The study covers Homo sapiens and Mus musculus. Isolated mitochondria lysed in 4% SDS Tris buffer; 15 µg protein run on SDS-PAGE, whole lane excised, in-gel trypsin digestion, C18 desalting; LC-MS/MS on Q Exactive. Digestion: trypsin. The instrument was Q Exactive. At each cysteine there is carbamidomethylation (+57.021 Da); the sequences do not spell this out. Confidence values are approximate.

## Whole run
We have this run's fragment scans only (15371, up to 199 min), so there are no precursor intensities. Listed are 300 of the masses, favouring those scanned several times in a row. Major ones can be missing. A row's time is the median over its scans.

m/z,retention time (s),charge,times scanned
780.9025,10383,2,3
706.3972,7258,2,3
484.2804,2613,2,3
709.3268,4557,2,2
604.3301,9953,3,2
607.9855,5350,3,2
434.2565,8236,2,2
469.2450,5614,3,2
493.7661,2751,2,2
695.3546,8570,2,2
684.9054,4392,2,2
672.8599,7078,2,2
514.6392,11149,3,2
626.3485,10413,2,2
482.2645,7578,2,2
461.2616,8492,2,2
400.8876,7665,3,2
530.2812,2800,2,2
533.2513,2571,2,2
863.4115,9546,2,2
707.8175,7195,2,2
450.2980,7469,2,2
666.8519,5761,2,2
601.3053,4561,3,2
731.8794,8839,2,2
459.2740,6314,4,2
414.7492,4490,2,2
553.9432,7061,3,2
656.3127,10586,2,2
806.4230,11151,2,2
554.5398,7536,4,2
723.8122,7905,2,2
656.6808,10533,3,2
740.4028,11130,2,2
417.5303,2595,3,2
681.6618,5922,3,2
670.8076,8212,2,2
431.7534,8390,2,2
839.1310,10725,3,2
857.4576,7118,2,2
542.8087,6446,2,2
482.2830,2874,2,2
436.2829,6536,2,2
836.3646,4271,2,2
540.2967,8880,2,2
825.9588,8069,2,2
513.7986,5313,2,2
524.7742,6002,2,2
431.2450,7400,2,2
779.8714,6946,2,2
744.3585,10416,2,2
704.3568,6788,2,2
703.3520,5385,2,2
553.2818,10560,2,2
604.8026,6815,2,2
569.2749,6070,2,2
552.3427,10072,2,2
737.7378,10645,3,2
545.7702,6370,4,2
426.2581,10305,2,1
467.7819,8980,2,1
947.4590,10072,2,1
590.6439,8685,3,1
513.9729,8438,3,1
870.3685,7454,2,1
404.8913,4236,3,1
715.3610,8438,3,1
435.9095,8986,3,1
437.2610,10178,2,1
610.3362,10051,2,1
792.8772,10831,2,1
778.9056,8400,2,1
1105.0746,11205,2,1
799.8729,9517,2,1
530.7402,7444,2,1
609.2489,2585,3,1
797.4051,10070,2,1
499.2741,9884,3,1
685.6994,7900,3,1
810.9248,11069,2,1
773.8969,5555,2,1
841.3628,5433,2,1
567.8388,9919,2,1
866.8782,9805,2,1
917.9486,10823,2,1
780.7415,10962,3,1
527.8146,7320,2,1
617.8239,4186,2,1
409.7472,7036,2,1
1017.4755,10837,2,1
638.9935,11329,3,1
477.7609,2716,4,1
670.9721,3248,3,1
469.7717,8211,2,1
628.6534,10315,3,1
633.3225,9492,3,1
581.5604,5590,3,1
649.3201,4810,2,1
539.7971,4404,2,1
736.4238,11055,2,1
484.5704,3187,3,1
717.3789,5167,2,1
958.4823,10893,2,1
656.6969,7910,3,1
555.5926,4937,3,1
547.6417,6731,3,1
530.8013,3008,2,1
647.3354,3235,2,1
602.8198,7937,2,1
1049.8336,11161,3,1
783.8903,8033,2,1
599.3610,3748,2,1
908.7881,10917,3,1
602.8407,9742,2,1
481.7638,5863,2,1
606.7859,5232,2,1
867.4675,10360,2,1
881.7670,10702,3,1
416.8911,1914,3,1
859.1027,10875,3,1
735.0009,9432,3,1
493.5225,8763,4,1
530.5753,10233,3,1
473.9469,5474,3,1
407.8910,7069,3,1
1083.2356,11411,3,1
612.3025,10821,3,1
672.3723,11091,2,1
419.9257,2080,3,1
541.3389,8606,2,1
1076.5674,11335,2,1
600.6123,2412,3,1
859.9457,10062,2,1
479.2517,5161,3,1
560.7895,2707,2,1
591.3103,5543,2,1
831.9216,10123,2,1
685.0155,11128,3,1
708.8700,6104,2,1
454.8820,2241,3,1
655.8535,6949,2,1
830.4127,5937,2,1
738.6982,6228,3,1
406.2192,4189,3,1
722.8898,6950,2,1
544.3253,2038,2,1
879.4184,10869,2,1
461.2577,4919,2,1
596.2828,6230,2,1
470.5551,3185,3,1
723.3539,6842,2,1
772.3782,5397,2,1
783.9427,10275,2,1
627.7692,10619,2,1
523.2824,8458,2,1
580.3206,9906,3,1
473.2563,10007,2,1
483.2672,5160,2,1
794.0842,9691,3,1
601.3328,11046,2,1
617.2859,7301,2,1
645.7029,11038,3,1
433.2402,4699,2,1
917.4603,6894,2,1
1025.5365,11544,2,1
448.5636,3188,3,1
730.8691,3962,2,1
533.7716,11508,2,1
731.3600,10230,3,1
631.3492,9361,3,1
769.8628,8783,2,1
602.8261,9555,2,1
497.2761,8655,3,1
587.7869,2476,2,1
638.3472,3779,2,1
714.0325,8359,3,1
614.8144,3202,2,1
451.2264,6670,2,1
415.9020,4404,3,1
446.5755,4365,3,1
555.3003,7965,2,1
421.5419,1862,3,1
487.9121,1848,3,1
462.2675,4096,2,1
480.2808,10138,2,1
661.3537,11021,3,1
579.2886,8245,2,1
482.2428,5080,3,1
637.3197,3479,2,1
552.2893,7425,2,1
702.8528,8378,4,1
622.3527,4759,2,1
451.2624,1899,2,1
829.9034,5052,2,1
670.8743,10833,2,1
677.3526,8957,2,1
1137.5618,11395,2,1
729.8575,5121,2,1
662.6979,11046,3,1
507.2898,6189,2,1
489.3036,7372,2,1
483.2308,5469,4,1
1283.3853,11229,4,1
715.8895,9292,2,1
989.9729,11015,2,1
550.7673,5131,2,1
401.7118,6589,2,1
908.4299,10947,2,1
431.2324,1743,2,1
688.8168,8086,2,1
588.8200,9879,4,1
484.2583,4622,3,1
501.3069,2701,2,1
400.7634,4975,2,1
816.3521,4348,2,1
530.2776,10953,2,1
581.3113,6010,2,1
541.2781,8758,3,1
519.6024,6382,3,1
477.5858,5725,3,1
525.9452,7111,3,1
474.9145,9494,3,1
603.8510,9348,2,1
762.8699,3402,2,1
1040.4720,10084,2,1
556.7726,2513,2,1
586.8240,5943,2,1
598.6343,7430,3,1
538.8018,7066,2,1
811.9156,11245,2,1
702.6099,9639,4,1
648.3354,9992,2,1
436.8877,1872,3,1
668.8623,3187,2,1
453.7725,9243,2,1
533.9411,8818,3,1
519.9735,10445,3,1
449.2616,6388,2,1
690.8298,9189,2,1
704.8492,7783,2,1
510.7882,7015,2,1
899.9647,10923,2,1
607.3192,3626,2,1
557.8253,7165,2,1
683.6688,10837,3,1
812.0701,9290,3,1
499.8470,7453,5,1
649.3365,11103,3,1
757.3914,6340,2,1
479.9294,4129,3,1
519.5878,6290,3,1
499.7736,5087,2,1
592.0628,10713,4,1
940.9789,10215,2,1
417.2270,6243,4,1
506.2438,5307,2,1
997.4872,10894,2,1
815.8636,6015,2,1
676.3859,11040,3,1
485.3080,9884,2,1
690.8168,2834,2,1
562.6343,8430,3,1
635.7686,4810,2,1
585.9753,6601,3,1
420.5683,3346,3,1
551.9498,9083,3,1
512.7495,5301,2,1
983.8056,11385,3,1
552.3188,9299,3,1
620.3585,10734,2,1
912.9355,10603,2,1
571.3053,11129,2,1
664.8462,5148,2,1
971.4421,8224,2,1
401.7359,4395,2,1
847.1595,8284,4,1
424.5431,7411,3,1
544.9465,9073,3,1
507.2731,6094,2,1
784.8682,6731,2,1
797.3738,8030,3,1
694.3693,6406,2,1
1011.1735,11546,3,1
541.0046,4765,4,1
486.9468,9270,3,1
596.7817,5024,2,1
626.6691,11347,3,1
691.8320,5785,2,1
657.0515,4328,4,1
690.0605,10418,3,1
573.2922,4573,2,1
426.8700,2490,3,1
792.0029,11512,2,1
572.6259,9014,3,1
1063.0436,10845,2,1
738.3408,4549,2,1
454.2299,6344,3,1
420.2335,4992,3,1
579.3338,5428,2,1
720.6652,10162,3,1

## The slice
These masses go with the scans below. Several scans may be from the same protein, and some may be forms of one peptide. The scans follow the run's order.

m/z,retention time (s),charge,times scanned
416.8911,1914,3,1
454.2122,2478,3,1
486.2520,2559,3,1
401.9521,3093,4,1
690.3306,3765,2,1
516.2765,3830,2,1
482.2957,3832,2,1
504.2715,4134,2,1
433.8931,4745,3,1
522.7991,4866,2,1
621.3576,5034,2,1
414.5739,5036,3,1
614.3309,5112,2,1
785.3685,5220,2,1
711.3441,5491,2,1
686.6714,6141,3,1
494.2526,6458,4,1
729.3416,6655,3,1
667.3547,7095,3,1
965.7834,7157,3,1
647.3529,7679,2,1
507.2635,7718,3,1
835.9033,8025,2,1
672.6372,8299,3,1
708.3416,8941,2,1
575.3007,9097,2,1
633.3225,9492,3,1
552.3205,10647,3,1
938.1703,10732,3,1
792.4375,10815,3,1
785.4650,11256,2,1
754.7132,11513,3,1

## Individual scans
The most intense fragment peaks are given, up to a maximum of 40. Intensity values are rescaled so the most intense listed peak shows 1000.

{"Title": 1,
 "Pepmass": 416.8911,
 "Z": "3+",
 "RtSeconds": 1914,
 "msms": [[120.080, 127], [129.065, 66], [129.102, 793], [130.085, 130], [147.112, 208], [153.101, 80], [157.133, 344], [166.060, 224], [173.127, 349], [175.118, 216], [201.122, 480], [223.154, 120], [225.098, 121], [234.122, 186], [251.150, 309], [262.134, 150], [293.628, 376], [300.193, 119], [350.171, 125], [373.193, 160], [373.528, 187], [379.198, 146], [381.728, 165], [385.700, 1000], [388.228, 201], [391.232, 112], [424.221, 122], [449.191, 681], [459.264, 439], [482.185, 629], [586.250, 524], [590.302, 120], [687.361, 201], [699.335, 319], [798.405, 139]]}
First choice: IHSLVLHNCR, probability 0.99
From: Titin (TTN, Q8WZ42)
Fragment matches: y1 (175.118); y3 (449.191); y3^2 (225.098); y4 (586.250); y4^2 (293.628); y5 (699.335); y5^2 (350.171); y6 (798.405); y9^3 (379.198); b2 (251.150); a2 (223.154); int(SLV) (300.193)

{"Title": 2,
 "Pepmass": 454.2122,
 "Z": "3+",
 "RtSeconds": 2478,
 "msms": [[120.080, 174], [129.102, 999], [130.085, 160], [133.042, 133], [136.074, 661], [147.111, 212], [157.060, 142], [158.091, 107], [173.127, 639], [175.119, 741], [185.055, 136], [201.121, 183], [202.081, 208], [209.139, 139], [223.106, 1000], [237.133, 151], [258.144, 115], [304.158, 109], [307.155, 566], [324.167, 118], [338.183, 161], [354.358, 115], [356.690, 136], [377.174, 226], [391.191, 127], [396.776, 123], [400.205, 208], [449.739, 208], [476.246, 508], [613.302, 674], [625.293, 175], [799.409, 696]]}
First choice: SNCTVSVHVSDR, probability 0.99
From: Titin (TTN, Q8WZ42)
Fragment matches: y1 (175.119); y3 (377.174); y4 (476.246); y5 (613.302); y5^2 (307.155); y6^2 (356.690); y7 (799.409); y7^2 (400.205); y8^2 (449.739); b2 (202.081); y1-NH3 (158.091); b2-NH3 (185.055); int(TV-CO) (173.127); int(TV) (201.121); int(VH-CO) (209.139); int(VH) (237.133); int(SVH) (324.167); Imm-C(cam) (133.042)

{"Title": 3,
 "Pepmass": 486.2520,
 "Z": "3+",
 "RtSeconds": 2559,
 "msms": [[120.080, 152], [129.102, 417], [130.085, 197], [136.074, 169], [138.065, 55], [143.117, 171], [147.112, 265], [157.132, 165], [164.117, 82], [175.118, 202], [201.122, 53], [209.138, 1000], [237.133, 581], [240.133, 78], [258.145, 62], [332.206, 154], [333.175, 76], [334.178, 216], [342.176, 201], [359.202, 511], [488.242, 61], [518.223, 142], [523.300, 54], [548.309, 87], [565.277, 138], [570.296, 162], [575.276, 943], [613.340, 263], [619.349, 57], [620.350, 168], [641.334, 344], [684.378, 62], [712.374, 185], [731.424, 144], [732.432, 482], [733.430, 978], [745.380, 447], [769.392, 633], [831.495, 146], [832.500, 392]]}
First choice: VRAENAAGISEPSR, probability 0.99
From: Titin (TTN, Q8WZ42)
Fragment matches: y1 (175.118); y3 (359.202); y4 (488.242); y5 (575.276); y7 (745.380); b5 (570.296); b6 (641.334); b7 (712.374); b8 (769.392); y3-NH3 (342.176); b2-NH3^2 (120.080); a6 (613.340); a7 (684.378); int(GIS-H2O) (240.133); int(GIS) (258.145)

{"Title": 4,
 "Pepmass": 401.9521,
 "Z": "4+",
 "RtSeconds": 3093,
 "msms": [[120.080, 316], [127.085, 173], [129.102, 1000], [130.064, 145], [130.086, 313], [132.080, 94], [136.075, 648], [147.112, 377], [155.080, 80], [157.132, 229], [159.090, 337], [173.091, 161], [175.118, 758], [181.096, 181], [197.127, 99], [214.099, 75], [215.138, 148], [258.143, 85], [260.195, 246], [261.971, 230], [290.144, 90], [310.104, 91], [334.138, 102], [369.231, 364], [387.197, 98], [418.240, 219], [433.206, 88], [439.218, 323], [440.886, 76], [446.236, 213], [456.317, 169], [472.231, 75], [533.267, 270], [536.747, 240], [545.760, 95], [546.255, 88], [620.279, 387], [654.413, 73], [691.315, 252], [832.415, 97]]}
First choice: VWTKEEGELDKDR, probability 0.99
From: Titin (TTN, Q8WZ42)
Fragment matches: y1 (175.118); y2 (290.144); y3 (418.240); y4 (533.267); y7 (832.415); y9^2 (545.760); b3 (387.197); b11^3 (439.218); y8-H2O^2 (472.231); y9-H2O^2 (536.747); Imm-W (159.090)

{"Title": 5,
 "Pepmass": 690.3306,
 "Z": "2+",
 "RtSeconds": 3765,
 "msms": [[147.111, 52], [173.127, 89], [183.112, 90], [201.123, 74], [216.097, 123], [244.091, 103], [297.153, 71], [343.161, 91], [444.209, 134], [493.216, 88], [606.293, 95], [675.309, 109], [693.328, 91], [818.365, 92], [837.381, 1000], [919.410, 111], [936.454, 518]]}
First choice: VTNEVGSSICSAR, probability 0.99
From: Titin (TTN, Q8WZ42)
Fragment matches: y4 (493.216); y5 (606.293); y6 (693.328); y8 (837.381); y9 (936.454); b2 (201.123); b4 (444.209); b2-H2O (183.112); b3-H2O (297.153); a2 (173.127); int(TN) (216.097); int(NE) (244.091); int(NEV) (343.161)

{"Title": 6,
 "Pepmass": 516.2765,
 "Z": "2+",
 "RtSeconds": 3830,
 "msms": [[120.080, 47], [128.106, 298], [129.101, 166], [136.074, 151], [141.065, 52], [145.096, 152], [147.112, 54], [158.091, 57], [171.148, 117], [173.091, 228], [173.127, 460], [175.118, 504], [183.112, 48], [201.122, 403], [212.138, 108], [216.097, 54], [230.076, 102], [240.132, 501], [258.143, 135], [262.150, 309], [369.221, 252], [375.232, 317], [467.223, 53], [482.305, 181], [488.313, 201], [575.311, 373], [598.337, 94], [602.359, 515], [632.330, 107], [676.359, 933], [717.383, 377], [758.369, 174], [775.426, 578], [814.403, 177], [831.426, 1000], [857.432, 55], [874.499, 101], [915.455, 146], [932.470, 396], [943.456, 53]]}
First choice: VTNDNLLSR, probability 0.99
From: Titin (TTN, Q8WZ42)
Fragment matches: y1 (175.118); y2 (262.150); y3 (375.232); y4 (488.313); y5 (602.359); y6 (717.383); y7 (831.426); y8 (932.470); b2 (201.122); b8 (857.432); y1-NH3 (158.091); y7-NH3 (814.403); y8-NH3 (915.455); b2-H2O (183.112); a2 (173.127); int(TN) (216.097); int(ND) (230.076)

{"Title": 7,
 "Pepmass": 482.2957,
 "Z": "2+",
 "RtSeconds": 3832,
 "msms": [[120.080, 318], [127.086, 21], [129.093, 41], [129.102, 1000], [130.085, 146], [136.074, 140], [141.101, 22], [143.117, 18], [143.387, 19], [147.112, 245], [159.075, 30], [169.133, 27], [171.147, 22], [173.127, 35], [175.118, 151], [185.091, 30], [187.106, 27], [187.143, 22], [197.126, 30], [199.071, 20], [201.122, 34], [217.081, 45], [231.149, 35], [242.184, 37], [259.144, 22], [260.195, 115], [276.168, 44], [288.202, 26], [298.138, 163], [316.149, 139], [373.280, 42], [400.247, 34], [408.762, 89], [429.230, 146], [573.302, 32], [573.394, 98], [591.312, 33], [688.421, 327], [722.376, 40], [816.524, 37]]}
First choice: FKDTVILK, probability 0.99
From: Titin (TTN, Q8WZ42)
Fragment matches: y1 (147.112); y2 (260.195); y3 (373.280); y5 (573.394); y6 (688.421); y7 (816.524); y7^2 (408.762); b2 (276.168); b5 (591.312); y1-H2O (129.102); y1-NH3 (130.085); y2-H2O (242.184); y7-NH3^2 (400.247); b2-NH3 (259.144); b5-H2O (573.302); int(TV-CO) (173.127); int(DT-H2O) (199.071); int(TV) (201.122); int(DT) (217.081); int(DTV-H2O) (298.138); int(DTV) (316.149); int(DTVI) (429.230); Imm-F (120.080)

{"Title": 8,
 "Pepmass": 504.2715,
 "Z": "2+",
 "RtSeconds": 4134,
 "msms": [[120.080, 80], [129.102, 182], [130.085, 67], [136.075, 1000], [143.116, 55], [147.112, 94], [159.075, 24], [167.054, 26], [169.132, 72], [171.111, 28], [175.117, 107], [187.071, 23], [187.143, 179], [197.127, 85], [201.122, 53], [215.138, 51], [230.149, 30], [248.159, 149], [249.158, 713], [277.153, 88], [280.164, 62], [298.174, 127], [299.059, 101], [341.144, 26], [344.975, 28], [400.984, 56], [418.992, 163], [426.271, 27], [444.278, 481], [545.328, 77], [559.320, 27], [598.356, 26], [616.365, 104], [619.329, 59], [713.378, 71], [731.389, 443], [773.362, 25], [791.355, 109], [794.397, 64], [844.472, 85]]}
First choice: YLDATPVTK, probability 0.99
From: Titin (TTN, Q8WZ42)
Fragment matches: y1 (147.112); y2 (248.159); y4 (444.278); y5 (545.328); y6 (616.365); y7 (731.389); y8 (844.472); b2 (277.153); y1-H2O (129.102); y1-NH3 (130.085); y2-H2O (230.149); y4-H2O (426.271); y6-H2O (598.356); y7-H2O (713.378); a2 (249.158); int(DA-CO) (159.075); int(PV-CO) (169.132); int(DA) (187.071); int(PV) (197.127); int(VT) (201.122); int(TPV-H2O) (280.164); int(TPV) (298.174); Imm-Y (136.075)

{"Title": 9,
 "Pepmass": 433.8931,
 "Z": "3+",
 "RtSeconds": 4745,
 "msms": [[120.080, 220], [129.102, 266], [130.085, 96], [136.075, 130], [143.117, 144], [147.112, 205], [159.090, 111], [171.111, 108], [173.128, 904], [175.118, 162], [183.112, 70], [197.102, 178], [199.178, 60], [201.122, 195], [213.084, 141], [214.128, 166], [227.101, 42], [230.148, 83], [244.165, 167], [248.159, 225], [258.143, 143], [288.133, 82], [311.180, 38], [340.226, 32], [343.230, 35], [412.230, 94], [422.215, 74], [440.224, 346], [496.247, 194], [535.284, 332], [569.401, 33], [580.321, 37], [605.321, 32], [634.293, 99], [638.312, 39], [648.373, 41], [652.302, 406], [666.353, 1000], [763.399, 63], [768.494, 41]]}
First choice: GRPEPDITWTK, probability 0.99
From: Titin (TTN, Q8WZ42)
Fragment matches: y1 (147.112); y2 (248.159); y4 (535.284); y5 (648.373); y6 (763.399); b2 (214.128); b3 (311.180); b4 (440.224); b6 (652.302); y1-H2O (129.102); y1-NH3 (130.085); y2-H2O (230.148); b2-NH3 (197.102); b4-H2O (422.215); b6-H2O (634.293); a4 (412.230); Imm-W (159.090)

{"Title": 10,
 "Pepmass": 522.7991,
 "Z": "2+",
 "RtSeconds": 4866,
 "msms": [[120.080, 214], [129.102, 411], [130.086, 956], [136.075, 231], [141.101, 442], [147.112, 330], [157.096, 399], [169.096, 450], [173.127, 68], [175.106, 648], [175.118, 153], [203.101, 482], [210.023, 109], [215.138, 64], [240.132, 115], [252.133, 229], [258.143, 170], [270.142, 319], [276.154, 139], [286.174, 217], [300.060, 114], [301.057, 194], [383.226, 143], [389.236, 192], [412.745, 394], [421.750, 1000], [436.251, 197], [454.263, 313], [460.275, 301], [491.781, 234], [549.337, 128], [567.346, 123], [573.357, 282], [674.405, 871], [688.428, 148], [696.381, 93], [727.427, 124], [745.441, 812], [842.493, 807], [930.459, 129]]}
First choice: TTPATLALEK, probability 0.99
From: Titin (TTN, Q8WZ42)
Fragment matches: y1 (147.112); y2 (276.154); y3 (389.236); y4 (460.275); y5 (573.357); y6 (674.405); y7 (745.441); y8 (842.493); y8^2 (421.750); b2 (203.101); y1-H2O (129.102); y1-NH3 (130.086); y2-H2O (258.143); y7-H2O (727.427); y8-H2O^2 (412.745); a2 (175.106); int(PA-CO) (141.101); int(PA) (169.096); int(TL) (215.138); int(TPA-H2O) (252.133); int(TPA) (270.142); int(ATL) (286.174); int(PATL) (383.226); int(PATLA) (454.263); int(PATLAL) (567.346)

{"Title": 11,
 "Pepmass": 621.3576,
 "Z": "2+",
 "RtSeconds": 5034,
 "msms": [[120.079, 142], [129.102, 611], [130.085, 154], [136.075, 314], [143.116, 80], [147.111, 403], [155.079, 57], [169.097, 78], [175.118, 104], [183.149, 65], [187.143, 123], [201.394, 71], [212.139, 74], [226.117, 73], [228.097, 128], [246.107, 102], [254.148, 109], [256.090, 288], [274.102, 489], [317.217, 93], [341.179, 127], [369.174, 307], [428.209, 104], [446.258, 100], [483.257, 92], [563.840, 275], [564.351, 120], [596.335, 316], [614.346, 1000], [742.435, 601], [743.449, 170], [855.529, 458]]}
First choice: DGTLLKPAEGIK, probability 0.99
From: Titin (TTN, Q8WZ42)
Fragment matches: y1 (147.111); y3 (317.217); y4 (446.258); y6 (614.346); y7 (742.435); y8 (855.529); y11^2 (563.840); b3 (274.102); y1-H2O (129.102); y1-NH3 (130.085); y6-H2O (596.335); b3-H2O (256.090); b4-H2O (369.174); a3 (246.107); int(PA) (169.097)

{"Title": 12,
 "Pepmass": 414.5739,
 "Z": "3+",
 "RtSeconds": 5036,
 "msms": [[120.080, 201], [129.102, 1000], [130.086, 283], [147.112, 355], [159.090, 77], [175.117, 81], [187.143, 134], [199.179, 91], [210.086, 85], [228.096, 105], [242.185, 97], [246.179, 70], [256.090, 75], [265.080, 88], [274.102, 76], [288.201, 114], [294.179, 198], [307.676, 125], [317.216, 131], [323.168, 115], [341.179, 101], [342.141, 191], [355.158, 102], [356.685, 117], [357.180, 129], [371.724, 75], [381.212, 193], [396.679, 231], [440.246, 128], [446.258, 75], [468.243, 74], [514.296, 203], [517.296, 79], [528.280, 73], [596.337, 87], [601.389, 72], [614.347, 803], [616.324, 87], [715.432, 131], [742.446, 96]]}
Same neutral mass as scan 11, at another charge and at about the same time. Shared peaks include scan 11's b3, y1, y3, y4, y6 and y7.
First choice: DGTLLKPAEGIK, probability 0.99
From: Titin (TTN, Q8WZ42)
Fragment matches: y1 (147.112); y3 (317.216); y4 (446.258); y5 (517.296); y6 (614.347); y6^2 (307.676); y7 (742.446); y7^2 (371.724); b3 (274.102); y1-H2O (129.102); y1-NH3 (130.086); y2-H2O (242.185); y6-H2O (596.337); b3-H2O (256.090); int(PAEG) (355.158); int(PAEGI) (468.243)

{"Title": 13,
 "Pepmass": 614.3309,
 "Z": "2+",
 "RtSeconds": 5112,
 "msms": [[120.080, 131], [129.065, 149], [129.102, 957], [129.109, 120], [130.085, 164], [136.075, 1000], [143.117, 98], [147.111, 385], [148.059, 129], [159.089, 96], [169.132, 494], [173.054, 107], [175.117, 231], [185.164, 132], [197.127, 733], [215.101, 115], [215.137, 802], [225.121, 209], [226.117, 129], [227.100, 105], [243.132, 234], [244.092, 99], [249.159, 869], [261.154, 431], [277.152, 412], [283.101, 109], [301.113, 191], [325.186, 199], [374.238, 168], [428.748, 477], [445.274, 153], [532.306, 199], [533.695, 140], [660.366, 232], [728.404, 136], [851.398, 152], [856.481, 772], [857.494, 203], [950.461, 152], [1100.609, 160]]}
First choice: ELEPVQSAINK, probability 0.99
From: Titin (TTN, Q8WZ42)
Fragment matches: y1 (147.111); y2 (261.154); y3 (374.238); y4 (445.274); y5 (532.306); y6 (660.366); y8 (856.481); y8^2 (428.748); b2 (243.132); y1-H2O (129.102); y1-NH3 (130.085); b2-H2O (225.121); a2 (215.137); int(PVQ) (325.186)

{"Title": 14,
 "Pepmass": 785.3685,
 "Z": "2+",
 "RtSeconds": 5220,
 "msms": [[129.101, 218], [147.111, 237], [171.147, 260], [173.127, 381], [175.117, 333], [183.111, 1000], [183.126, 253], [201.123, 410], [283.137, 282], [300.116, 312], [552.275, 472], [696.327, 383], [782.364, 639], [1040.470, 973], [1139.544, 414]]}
First choice: LSETVEETEGNSFK, probability 0.90
From: Titin (TTN, Q8WZ42)
Fragment matches: y1 (147.111); y5 (552.275); y7 (782.364); y9 (1040.470); y10 (1139.544); b2 (201.123); y1-H2O (129.101); b2-H2O (183.111); a2 (173.127)

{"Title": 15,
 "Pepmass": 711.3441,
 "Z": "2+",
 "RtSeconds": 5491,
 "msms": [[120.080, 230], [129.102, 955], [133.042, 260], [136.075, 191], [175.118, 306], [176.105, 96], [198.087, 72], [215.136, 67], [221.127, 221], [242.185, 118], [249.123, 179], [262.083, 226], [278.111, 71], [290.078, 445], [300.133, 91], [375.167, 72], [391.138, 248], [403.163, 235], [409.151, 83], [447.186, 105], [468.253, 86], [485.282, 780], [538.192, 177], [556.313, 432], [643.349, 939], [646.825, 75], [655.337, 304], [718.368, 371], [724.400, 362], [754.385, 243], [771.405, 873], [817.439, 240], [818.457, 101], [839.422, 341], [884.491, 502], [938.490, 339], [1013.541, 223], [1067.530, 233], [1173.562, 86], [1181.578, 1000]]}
First choice: FTCEIQSAPNVR, probability 0.99
From: Titin (TTN, Q8WZ42)
Fragment matches: y1 (175.118); y4 (485.282); y5 (556.313); y6 (643.349); y7 (771.405); y8 (884.491); y9 (1013.541); y10 (1173.562); b2 (249.123); b3 (409.151); b4 (538.192); y4-NH3 (468.253); y7-NH3 (754.385); b3-H2O (391.138); a2 (221.127); int(TC) (262.083); int(CE) (290.078); int(CEI) (403.163); Imm-F (120.080); Imm-C(cam) (133.042)

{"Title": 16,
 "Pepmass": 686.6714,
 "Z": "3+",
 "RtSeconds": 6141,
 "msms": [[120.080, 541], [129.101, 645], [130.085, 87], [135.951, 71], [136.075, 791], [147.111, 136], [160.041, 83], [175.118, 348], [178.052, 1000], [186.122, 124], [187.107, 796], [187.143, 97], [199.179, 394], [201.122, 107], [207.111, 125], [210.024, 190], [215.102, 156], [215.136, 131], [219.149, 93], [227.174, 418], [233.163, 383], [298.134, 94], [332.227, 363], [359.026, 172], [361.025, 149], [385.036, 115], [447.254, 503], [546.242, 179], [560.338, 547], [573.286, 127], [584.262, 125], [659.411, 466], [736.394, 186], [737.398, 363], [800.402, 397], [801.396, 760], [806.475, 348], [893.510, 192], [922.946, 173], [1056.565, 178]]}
First choice: DVTKEDQGEYSFVIDGKK, probability 0.99
From: Titin (TTN, Q8WZ42)
Fragment matches: y1 (147.111); y3 (332.227); y4 (447.254); y5 (560.338); y6 (659.411); y7 (806.475); y8 (893.510); y9 (1056.565); b2 (215.102); b5 (573.286); y1-H2O (129.101); y1-NH3 (130.085); b3-H2O (298.134); a2 (187.107); int(GK) (186.122); int(VT) (201.122); Imm-F (120.080); Imm-Y (136.075)

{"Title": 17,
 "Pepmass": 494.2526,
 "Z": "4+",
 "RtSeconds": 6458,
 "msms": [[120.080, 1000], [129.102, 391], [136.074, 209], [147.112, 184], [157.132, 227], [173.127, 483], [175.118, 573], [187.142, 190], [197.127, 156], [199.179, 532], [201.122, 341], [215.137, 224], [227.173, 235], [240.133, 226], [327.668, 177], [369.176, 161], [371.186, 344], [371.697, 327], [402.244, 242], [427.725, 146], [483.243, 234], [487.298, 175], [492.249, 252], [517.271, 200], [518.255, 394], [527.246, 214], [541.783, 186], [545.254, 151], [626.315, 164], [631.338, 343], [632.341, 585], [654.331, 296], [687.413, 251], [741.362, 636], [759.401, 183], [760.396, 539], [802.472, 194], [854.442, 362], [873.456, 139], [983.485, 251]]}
First choice: EKESAVFTVELSHDNIR, probability 0.99
From: Titin (TTN, Q8WZ42)
Fragment matches: y1 (175.118); y3 (402.244); y4 (517.271); y5 (654.331); y5^2 (327.668); y6 (741.362); y6^2 (371.186); y7 (854.442); y7^2 (427.725); y8 (983.485); y8^2 (492.249); y9^2 (541.783); b5 (545.254); y8-H2O^2 (483.243); b2-H2O (240.133); b3-H2O (369.176); b5-H2O (527.246); b6-H2O (626.315); int(TV-CO) (173.127); int(TV) (201.122); Imm-F (120.080)

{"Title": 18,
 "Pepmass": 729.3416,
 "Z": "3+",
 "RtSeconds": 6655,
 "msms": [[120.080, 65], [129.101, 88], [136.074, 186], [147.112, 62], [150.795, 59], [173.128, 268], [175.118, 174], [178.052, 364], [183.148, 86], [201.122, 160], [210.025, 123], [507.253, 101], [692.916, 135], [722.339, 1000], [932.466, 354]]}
First choice: SLAGQYSCTATNPIGSASSSAR, probability 0.60
From: Titin (TTN, Q8WZ42), if the peptide is right
Fragment matches: y1 (175.118); y5 (507.253); y8 (722.339); y10 (932.466); b2 (201.122); a2 (173.128); Imm-Y (136.074)

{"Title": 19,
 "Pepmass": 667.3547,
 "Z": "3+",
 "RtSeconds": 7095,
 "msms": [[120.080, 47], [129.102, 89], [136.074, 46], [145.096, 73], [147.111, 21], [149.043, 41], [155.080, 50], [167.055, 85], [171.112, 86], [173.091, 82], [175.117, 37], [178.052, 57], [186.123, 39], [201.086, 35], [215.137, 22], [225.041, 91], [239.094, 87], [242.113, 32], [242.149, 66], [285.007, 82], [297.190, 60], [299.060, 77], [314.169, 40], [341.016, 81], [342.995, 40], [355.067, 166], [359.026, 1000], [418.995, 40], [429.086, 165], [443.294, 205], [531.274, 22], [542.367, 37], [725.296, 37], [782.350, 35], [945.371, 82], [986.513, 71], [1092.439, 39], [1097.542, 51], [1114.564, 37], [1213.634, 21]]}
First choice: ATSTAELLVQGEEEVPAKK, probability 0.90
From: Titin (TTN, Q8WZ42)
Fragment matches: y1 (147.111); y4 (443.294); y5 (542.367); y9 (986.513); y10 (1114.564); y11 (1213.634); b2 (173.091); y1-H2O (129.102); y10-NH3 (1097.542); b2-H2O (155.080); b3-H2O (242.113); a2 (145.096)

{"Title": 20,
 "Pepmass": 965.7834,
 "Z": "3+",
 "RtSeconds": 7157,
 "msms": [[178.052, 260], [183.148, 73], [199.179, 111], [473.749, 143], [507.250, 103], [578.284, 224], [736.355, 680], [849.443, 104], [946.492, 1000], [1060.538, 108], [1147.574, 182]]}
First choice: ILQTDLSHSGQYSCSASNPLGTASSSAR, probability 0.90
From: Titin (TTN, Q8WZ42)
Fragment matches: y5 (507.250); y6 (578.284); y8 (736.355); y9 (849.443); y10 (946.492); y10^2 (473.749); y11 (1060.538); y12 (1147.574); a2 (199.179)

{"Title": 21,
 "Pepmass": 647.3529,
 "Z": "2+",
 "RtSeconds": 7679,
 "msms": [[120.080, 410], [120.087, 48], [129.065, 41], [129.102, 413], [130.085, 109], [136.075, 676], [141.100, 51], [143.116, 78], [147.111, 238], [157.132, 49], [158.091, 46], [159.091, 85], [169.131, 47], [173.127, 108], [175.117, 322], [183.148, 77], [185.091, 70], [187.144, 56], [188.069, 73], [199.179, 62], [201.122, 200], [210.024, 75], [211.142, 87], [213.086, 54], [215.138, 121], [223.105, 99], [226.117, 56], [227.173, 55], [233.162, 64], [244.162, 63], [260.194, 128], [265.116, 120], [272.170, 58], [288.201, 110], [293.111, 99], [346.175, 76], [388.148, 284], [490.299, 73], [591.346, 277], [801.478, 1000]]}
First choice: ISYEPITTTLR, probability 0.99
From: Sodium channel protein type 5 subunit alpha (SCN5A, Q14524)
Fragment matches: y1 (175.117); y2 (288.201); y4 (490.299); y5 (591.346); y7 (801.478); b2 (201.122); y1-NH3 (158.091); b3-H2O (346.175); a2 (173.127); int(PI-CO) (183.148); int(IT-CO) (187.144); int(PI) (211.142); int(IT) (215.138); int(YE-CO) (265.116); int(YE) (293.111); Imm-Y (136.075)

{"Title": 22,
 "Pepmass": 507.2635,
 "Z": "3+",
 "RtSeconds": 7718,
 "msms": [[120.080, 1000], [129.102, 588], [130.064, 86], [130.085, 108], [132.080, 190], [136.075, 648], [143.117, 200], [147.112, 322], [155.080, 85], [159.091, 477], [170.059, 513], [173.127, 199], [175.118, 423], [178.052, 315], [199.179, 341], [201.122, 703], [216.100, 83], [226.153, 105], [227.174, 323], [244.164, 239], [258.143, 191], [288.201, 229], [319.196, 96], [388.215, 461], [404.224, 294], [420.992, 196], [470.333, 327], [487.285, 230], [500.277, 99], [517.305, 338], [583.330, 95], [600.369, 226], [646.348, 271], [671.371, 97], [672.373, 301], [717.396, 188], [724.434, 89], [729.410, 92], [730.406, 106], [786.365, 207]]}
First choice: WFKDDVELVSGPK, probability 0.99
From: Titin (TTN, Q8WZ42)
Fragment matches: y1 (147.112); y2 (244.164); y4 (388.215); y5 (487.285); y6 (600.369); y7 (729.410); y1-H2O (129.102); y1-NH3 (130.085); y2-H2O (226.153); Imm-F (120.080); Imm-W (159.091)

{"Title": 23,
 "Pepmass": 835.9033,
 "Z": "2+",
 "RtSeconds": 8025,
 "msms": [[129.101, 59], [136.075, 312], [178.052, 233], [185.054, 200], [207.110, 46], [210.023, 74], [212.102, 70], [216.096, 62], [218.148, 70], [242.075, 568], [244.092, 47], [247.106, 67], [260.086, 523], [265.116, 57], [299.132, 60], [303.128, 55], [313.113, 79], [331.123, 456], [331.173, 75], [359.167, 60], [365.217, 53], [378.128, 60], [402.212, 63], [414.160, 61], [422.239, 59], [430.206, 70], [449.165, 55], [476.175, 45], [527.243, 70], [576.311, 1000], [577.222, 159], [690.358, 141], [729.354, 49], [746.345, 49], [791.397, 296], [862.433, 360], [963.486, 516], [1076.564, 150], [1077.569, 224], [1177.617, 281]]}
First choice: DSGAYTLTATNPGGFAK, probability 0.99
From: Titin (TTN, Q8WZ42)
Fragment matches: y2 (218.148); y3 (365.217); y4 (422.239); y6 (576.311); y7 (690.358); y8 (791.397); y9 (862.433); y10 (963.486); y11 (1076.564); y12 (1177.617); b3 (260.086); b4 (331.123); y1-H2O (129.101); b2-H2O (185.054); b3-H2O (242.075); b4-H2O (313.113); b5-H2O (476.175); b6-H2O (577.222); a4 (303.128); int(NP) (212.102); int(TN) (216.096); int(YT-H2O) (247.106); int(YT) (265.116); int(PGGF) (359.167); int(PGGFA) (430.206); Imm-Y (136.075)

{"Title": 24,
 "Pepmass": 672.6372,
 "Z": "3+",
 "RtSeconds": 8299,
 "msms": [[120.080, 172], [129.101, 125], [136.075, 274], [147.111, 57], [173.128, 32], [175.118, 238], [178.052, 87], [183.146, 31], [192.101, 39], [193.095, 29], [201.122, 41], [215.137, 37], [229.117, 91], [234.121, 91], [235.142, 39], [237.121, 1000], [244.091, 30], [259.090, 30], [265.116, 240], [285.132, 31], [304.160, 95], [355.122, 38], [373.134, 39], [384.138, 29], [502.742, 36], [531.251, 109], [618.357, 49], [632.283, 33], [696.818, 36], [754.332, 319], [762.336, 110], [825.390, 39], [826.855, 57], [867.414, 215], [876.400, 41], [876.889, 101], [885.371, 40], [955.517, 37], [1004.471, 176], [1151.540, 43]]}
First choice: TYVEDQEFHISSFEER, probability 0.99
From: Titin (TTN, Q8WZ42)
Fragment matches: y1 (175.118); y2 (304.160); y6 (754.332); y7 (867.414); y8 (1004.471); y8^2 (502.742); y9 (1151.540); y12^2 (762.336); y13^2 (826.855); y14^2 (876.400); b2 (265.116); y10-NH3^2 (632.283); a2 (237.121); int(IS-CO) (173.128); int(IS) (201.122); int(VE) (229.117); int(DQ) (244.091); int(EE) (259.090); int(FH) (285.132); int(EDQ-H2O) (355.122); int(EDQ) (373.134); Imm-F (120.080); Imm-Y (136.075)

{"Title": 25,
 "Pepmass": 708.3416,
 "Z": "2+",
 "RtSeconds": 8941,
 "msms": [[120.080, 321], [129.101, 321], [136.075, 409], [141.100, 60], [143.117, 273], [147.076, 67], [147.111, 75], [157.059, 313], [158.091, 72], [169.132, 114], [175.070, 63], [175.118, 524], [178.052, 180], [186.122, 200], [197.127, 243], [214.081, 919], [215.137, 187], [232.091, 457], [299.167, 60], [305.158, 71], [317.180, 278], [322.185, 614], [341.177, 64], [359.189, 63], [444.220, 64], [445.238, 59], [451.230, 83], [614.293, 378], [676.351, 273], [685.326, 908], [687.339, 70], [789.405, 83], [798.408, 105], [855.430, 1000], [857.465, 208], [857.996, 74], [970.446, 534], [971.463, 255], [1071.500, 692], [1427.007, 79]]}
First choice: SSGLTDGIAYEFR, probability 0.99
From: Titin (TTN, Q8WZ42)
Fragment matches: y1 (175.118); y2 (322.185); y3 (451.230); y4 (614.293); y5 (685.326); y6 (798.408); y7 (855.430); y9 (1071.500); b2 (175.070); b3 (232.091); y1-NH3 (158.091); y2-NH3 (305.158); b2-H2O (157.059); b3-H2O (214.081); a2 (147.076); int(LT-H2O) (197.127); int(LT) (215.137); int(SGLT) (359.189); Imm-F (120.080); Imm-Y (136.075)

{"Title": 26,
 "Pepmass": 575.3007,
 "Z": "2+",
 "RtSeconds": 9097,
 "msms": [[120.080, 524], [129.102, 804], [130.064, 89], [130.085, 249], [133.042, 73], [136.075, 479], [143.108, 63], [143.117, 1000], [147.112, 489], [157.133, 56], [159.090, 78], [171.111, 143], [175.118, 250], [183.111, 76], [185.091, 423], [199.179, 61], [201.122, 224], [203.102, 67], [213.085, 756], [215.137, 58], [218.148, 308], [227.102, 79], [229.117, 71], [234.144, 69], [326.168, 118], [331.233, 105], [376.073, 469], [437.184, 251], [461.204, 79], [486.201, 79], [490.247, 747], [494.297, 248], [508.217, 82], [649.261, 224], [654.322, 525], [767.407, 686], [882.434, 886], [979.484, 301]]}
First choice: GLPDLCYLAK, probability 0.99
From: Titin (TTN, Q8WZ42)
Fragment matches: y1 (147.112); y2 (218.148); y3 (331.233); y4 (494.297); y5 (654.322); y6 (767.407); y7 (882.434); y8 (979.484); y8^2 (490.247); b2 (171.111); y1-H2O (129.102); y1-NH3 (130.085); y2-NH3 (201.122); a2 (143.117); int(PD-CO) (185.091); int(PD) (213.085); int(DL) (229.117); int(LPD) (326.168); int(LCY) (437.184); int(PDLC) (486.201); int(CYLA) (508.217); int(PDLCY) (649.261); Imm-C(cam) (133.042); Imm-Y (136.075)

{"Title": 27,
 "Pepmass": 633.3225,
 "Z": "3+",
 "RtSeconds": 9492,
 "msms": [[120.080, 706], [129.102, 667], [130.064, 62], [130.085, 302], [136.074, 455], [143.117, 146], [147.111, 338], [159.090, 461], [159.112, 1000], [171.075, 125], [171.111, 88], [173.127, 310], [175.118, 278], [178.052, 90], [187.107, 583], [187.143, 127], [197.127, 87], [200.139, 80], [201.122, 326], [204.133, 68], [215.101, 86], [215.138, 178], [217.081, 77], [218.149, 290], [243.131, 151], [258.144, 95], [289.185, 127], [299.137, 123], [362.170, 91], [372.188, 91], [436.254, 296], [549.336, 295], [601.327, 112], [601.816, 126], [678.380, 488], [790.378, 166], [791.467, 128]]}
First choice: SVWKDDTSTSLELFAAK, probability 0.99
From: Titin (TTN, Q8WZ42)
Fragment matches: y1 (147.111); y2 (218.149); y3 (289.185); y4 (436.254); y5 (549.336); y6 (678.380); y7 (791.467); b2 (187.107); y1-H2O (129.102); y1-NH3 (130.085); y2-H2O (200.139); y2-NH3 (201.122); a2 (159.112); int(LE-CO) (215.138); int(DT) (217.081); int(LE) (243.131); Imm-F (120.080); Imm-W (159.090)

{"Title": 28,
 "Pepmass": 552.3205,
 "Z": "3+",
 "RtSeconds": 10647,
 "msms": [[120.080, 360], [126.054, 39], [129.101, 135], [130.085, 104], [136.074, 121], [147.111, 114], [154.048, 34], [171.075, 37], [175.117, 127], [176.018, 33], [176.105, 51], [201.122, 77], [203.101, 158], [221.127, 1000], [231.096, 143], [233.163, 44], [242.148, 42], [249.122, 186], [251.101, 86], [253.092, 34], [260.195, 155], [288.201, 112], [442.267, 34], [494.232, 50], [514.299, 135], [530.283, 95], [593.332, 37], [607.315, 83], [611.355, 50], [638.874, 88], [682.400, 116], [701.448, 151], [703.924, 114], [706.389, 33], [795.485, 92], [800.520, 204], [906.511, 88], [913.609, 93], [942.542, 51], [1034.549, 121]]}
First choice: TFIQDHLVSLQILK, probability 0.90
From: Titin (TTN, Q8WZ42)
Fragment matches: y1 (147.111); y2 (260.195); y6 (701.448); y7 (800.520); y8 (913.609); y12^2 (703.924); b2 (249.122); y1-H2O (129.101); y1-NH3 (130.085); y11-NH3^2 (638.874); a2 (221.127); int(SL) (201.122); int(IQ) (242.148); int(DH) (253.092); int(SLQI) (442.267); int(IQDH) (494.232); Imm-F (120.080)

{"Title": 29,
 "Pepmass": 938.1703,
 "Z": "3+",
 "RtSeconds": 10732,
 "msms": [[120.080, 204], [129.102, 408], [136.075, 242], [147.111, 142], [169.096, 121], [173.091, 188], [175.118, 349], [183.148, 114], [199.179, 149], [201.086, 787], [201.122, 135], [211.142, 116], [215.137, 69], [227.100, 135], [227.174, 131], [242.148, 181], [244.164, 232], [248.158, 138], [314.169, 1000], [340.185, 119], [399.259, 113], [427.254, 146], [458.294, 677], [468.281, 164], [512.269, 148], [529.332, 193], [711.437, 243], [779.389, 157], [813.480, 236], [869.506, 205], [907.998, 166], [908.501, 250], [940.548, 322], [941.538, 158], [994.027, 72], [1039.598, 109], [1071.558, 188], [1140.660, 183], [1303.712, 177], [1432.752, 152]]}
First choice: AELIQVTAGDPATLEYTVAGTPELKPK, probability 0.99
From: Titin (TTN, Q8WZ42)
Fragment matches: y1 (147.111); y2 (244.164); y6 (711.437); y8 (869.506); y9 (940.548); y10 (1039.598); y11 (1140.660); y12 (1303.712); y13 (1432.752); y17^2 (907.998); y19^2 (994.027); b2 (201.086); b3 (314.169); b4 (427.254); y1-H2O (129.102); y21-NH3^2 (1071.558); a2 (173.091); a4 (399.259); int(PA) (169.096); int(LI-CO) (199.179); int(VT) (201.122); int(TL) (215.137); int(PE) (227.100); int(LI) (227.174); int(IQ) (242.148); int(PEL) (340.185); int(PELK) (468.281); int(PATLE) (512.269); Imm-Y (136.075); y17^2 M+1 (908.501)

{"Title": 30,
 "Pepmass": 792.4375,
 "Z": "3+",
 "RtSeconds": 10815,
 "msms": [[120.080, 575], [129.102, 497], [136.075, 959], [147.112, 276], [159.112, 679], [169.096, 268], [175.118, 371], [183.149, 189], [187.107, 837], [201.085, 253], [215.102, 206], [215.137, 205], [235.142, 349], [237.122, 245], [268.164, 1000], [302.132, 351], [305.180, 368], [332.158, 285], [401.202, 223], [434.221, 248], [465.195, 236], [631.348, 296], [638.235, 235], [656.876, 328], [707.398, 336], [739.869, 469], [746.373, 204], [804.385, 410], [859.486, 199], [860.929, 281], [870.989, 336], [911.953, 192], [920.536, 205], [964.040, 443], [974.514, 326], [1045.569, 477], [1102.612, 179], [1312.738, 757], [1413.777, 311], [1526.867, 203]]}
First choice: VSVYSVDVITPLKDVNVIEGTK, probability 0.99
From: Titin (TTN, Q8WZ42)
Fragment matches: y1 (147.112); y3 (305.180); y4 (434.221); y8 (859.486); y9 (974.514); y10 (1102.612); y12 (1312.738); y12^2 (656.876); y13 (1413.777); y13^2 (707.398); y14 (1526.867); y16^2 (870.989); y17^2 (920.536); y18^2 (964.040); y19^2 (1045.569); b2 (187.107); y1-H2O (129.102); b2-H2O (169.096); b3-H2O (268.164); a2 (159.112); int(VD) (215.102); int(IT) (215.137); int(SVD) (302.132); int(SVDV) (401.202); int(YSVD) (465.195); Imm-Y (136.075)

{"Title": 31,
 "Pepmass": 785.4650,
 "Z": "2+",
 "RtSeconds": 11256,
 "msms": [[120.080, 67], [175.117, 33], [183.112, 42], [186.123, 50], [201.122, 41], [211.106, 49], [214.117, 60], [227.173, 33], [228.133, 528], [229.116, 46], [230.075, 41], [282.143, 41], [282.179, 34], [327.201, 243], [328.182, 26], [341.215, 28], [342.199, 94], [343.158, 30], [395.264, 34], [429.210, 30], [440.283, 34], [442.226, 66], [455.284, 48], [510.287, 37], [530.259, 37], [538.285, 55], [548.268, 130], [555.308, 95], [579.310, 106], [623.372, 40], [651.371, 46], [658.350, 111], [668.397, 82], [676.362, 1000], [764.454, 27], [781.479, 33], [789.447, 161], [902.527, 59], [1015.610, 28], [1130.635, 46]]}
First choice: INVLDLIIPPSFTK, probability 0.99
From: Titin (TTN, Q8WZ42)
Fragment matches: y5 (579.310); y6 (676.362); y7 (789.447); y8 (902.527); y9 (1015.610); y10 (1130.635); b2 (228.133); b3 (327.201); b4 (440.283); b5 (555.308); b6 (668.397); b7 (781.479); y6-H2O (658.350); b2-NH3 (211.106); b5-NH3 (538.285); b6-NH3 (651.371); b7-NH3 (764.454); int(NV-CO) (186.123); int(LD-CO) (201.122); int(NV) (214.117); int(LI) (227.173); int(LD) (229.116); int(PPS) (282.143); int(VLD) (328.182); int(LDL) (342.199); int(PPSF) (429.210); int(NVLD) (442.226); int(LDLI) (455.284); int(PPSFT) (530.259); Imm-F (120.080)

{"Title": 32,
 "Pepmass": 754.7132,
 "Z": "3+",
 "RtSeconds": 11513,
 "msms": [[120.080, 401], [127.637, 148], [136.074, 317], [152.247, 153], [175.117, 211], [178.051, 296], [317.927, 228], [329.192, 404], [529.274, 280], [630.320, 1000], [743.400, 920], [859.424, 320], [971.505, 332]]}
First choice: DALCAIIYEEIDILTAEGPR, probability 0.90
From: Titin (TTN, Q8WZ42)
Fragment matches: y1 (175.117); y3 (329.192); y5 (529.274); y6 (630.320); y7 (743.400); y9 (971.505); Imm-Y (136.074)

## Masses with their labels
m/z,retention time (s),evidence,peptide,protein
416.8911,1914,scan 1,IHSLVLHNCR,TTN
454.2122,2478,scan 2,SNCTVSVHVSDR,TTN
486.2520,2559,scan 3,VRAENAAGISEPSR,TTN
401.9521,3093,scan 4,VWTKEEGELDKDR,TTN
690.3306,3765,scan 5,VTNEVGSSICSAR,TTN
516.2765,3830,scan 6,VTNDNLLSR,TTN
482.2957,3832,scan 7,FKDTVILK,TTN
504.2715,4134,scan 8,YLDATPVTK,TTN
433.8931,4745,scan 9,GRPEPDITWTK,TTN
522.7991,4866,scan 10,TTPATLALEK,TTN
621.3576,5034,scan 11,DGTLLKPAEGIK,TTN
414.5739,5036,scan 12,DGTLLKPAEGIK,TTN
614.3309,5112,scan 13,ELEPVQSAINK,TTN
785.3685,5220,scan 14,LSETVEETEGNSFK,TTN
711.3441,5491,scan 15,FTCEIQSAPNVR,TTN
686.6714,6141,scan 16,DVTKEDQGEYSFVIDGKK,TTN
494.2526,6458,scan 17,EKESAVFTVELSHDNIR,TTN
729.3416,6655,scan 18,SLAGQYSCTATNPIGSASSSAR (uncertain),"TTN, if the peptide is right"
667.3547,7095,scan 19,ATSTAELLVQGEEEVPAKK,TTN
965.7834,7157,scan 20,ILQTDLSHSGQYSCSASNPLGTASSSAR,TTN
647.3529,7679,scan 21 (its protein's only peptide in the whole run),ISYEPITTTLR,SCN5A (rests on one peptide)
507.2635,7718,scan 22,WFKDDVELVSGPK,TTN
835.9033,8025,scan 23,DSGAYTLTATNPGGFAK,TTN
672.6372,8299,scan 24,TYVEDQEFHISSFEER,TTN
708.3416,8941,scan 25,SSGLTDGIAYEFR,TTN
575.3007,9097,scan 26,GLPDLCYLAK,TTN
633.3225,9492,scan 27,SVWKDDTSTSLELFAAK,TTN
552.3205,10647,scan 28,TFIQDHLVSLQILK,TTN
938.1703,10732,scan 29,AELIQVTAGDPATLEYTVAGTPELKPK,TTN
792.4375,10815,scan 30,VSVYSVDVITPLKDVNVIEGTK,TTN
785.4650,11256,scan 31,INVLDLIIPPSFTK,TTN
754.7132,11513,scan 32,DALCAIIYEEIDILTAEGPR,TTN

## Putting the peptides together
- Scans 1, 2, 3, 4, 5, 6, 7, 8, 9, 10, 11, 12, 13, 14, 15, 16, 17, 19, 20, 22, 23, 24, 25, 26, 27, 28, 29, 30, 31 and 32: 29 peptides of Titin (TTN, Q8WZ42). These scans cover residues 185-203, 1238-1253, 2327-2344, 2440-2461, 4158-4177, 4229-4237, 4402-4413, 4576-4586, 4950-4976, 5368-5381, 5394-5406, 5593-5606, 5742-5758, 6290-6302, 7161-7188, 7653-7664, 9182-9195, 12869-12885, 13087-13096, 15581-15594, 16064-16076, 17693-17701, 17796-17805, 18861-18871, 20259-20270, 20913-20922, 22247-22259, 22394-22401 and 22455-22471 of its 34350 residues. Scan 18 may belong here too.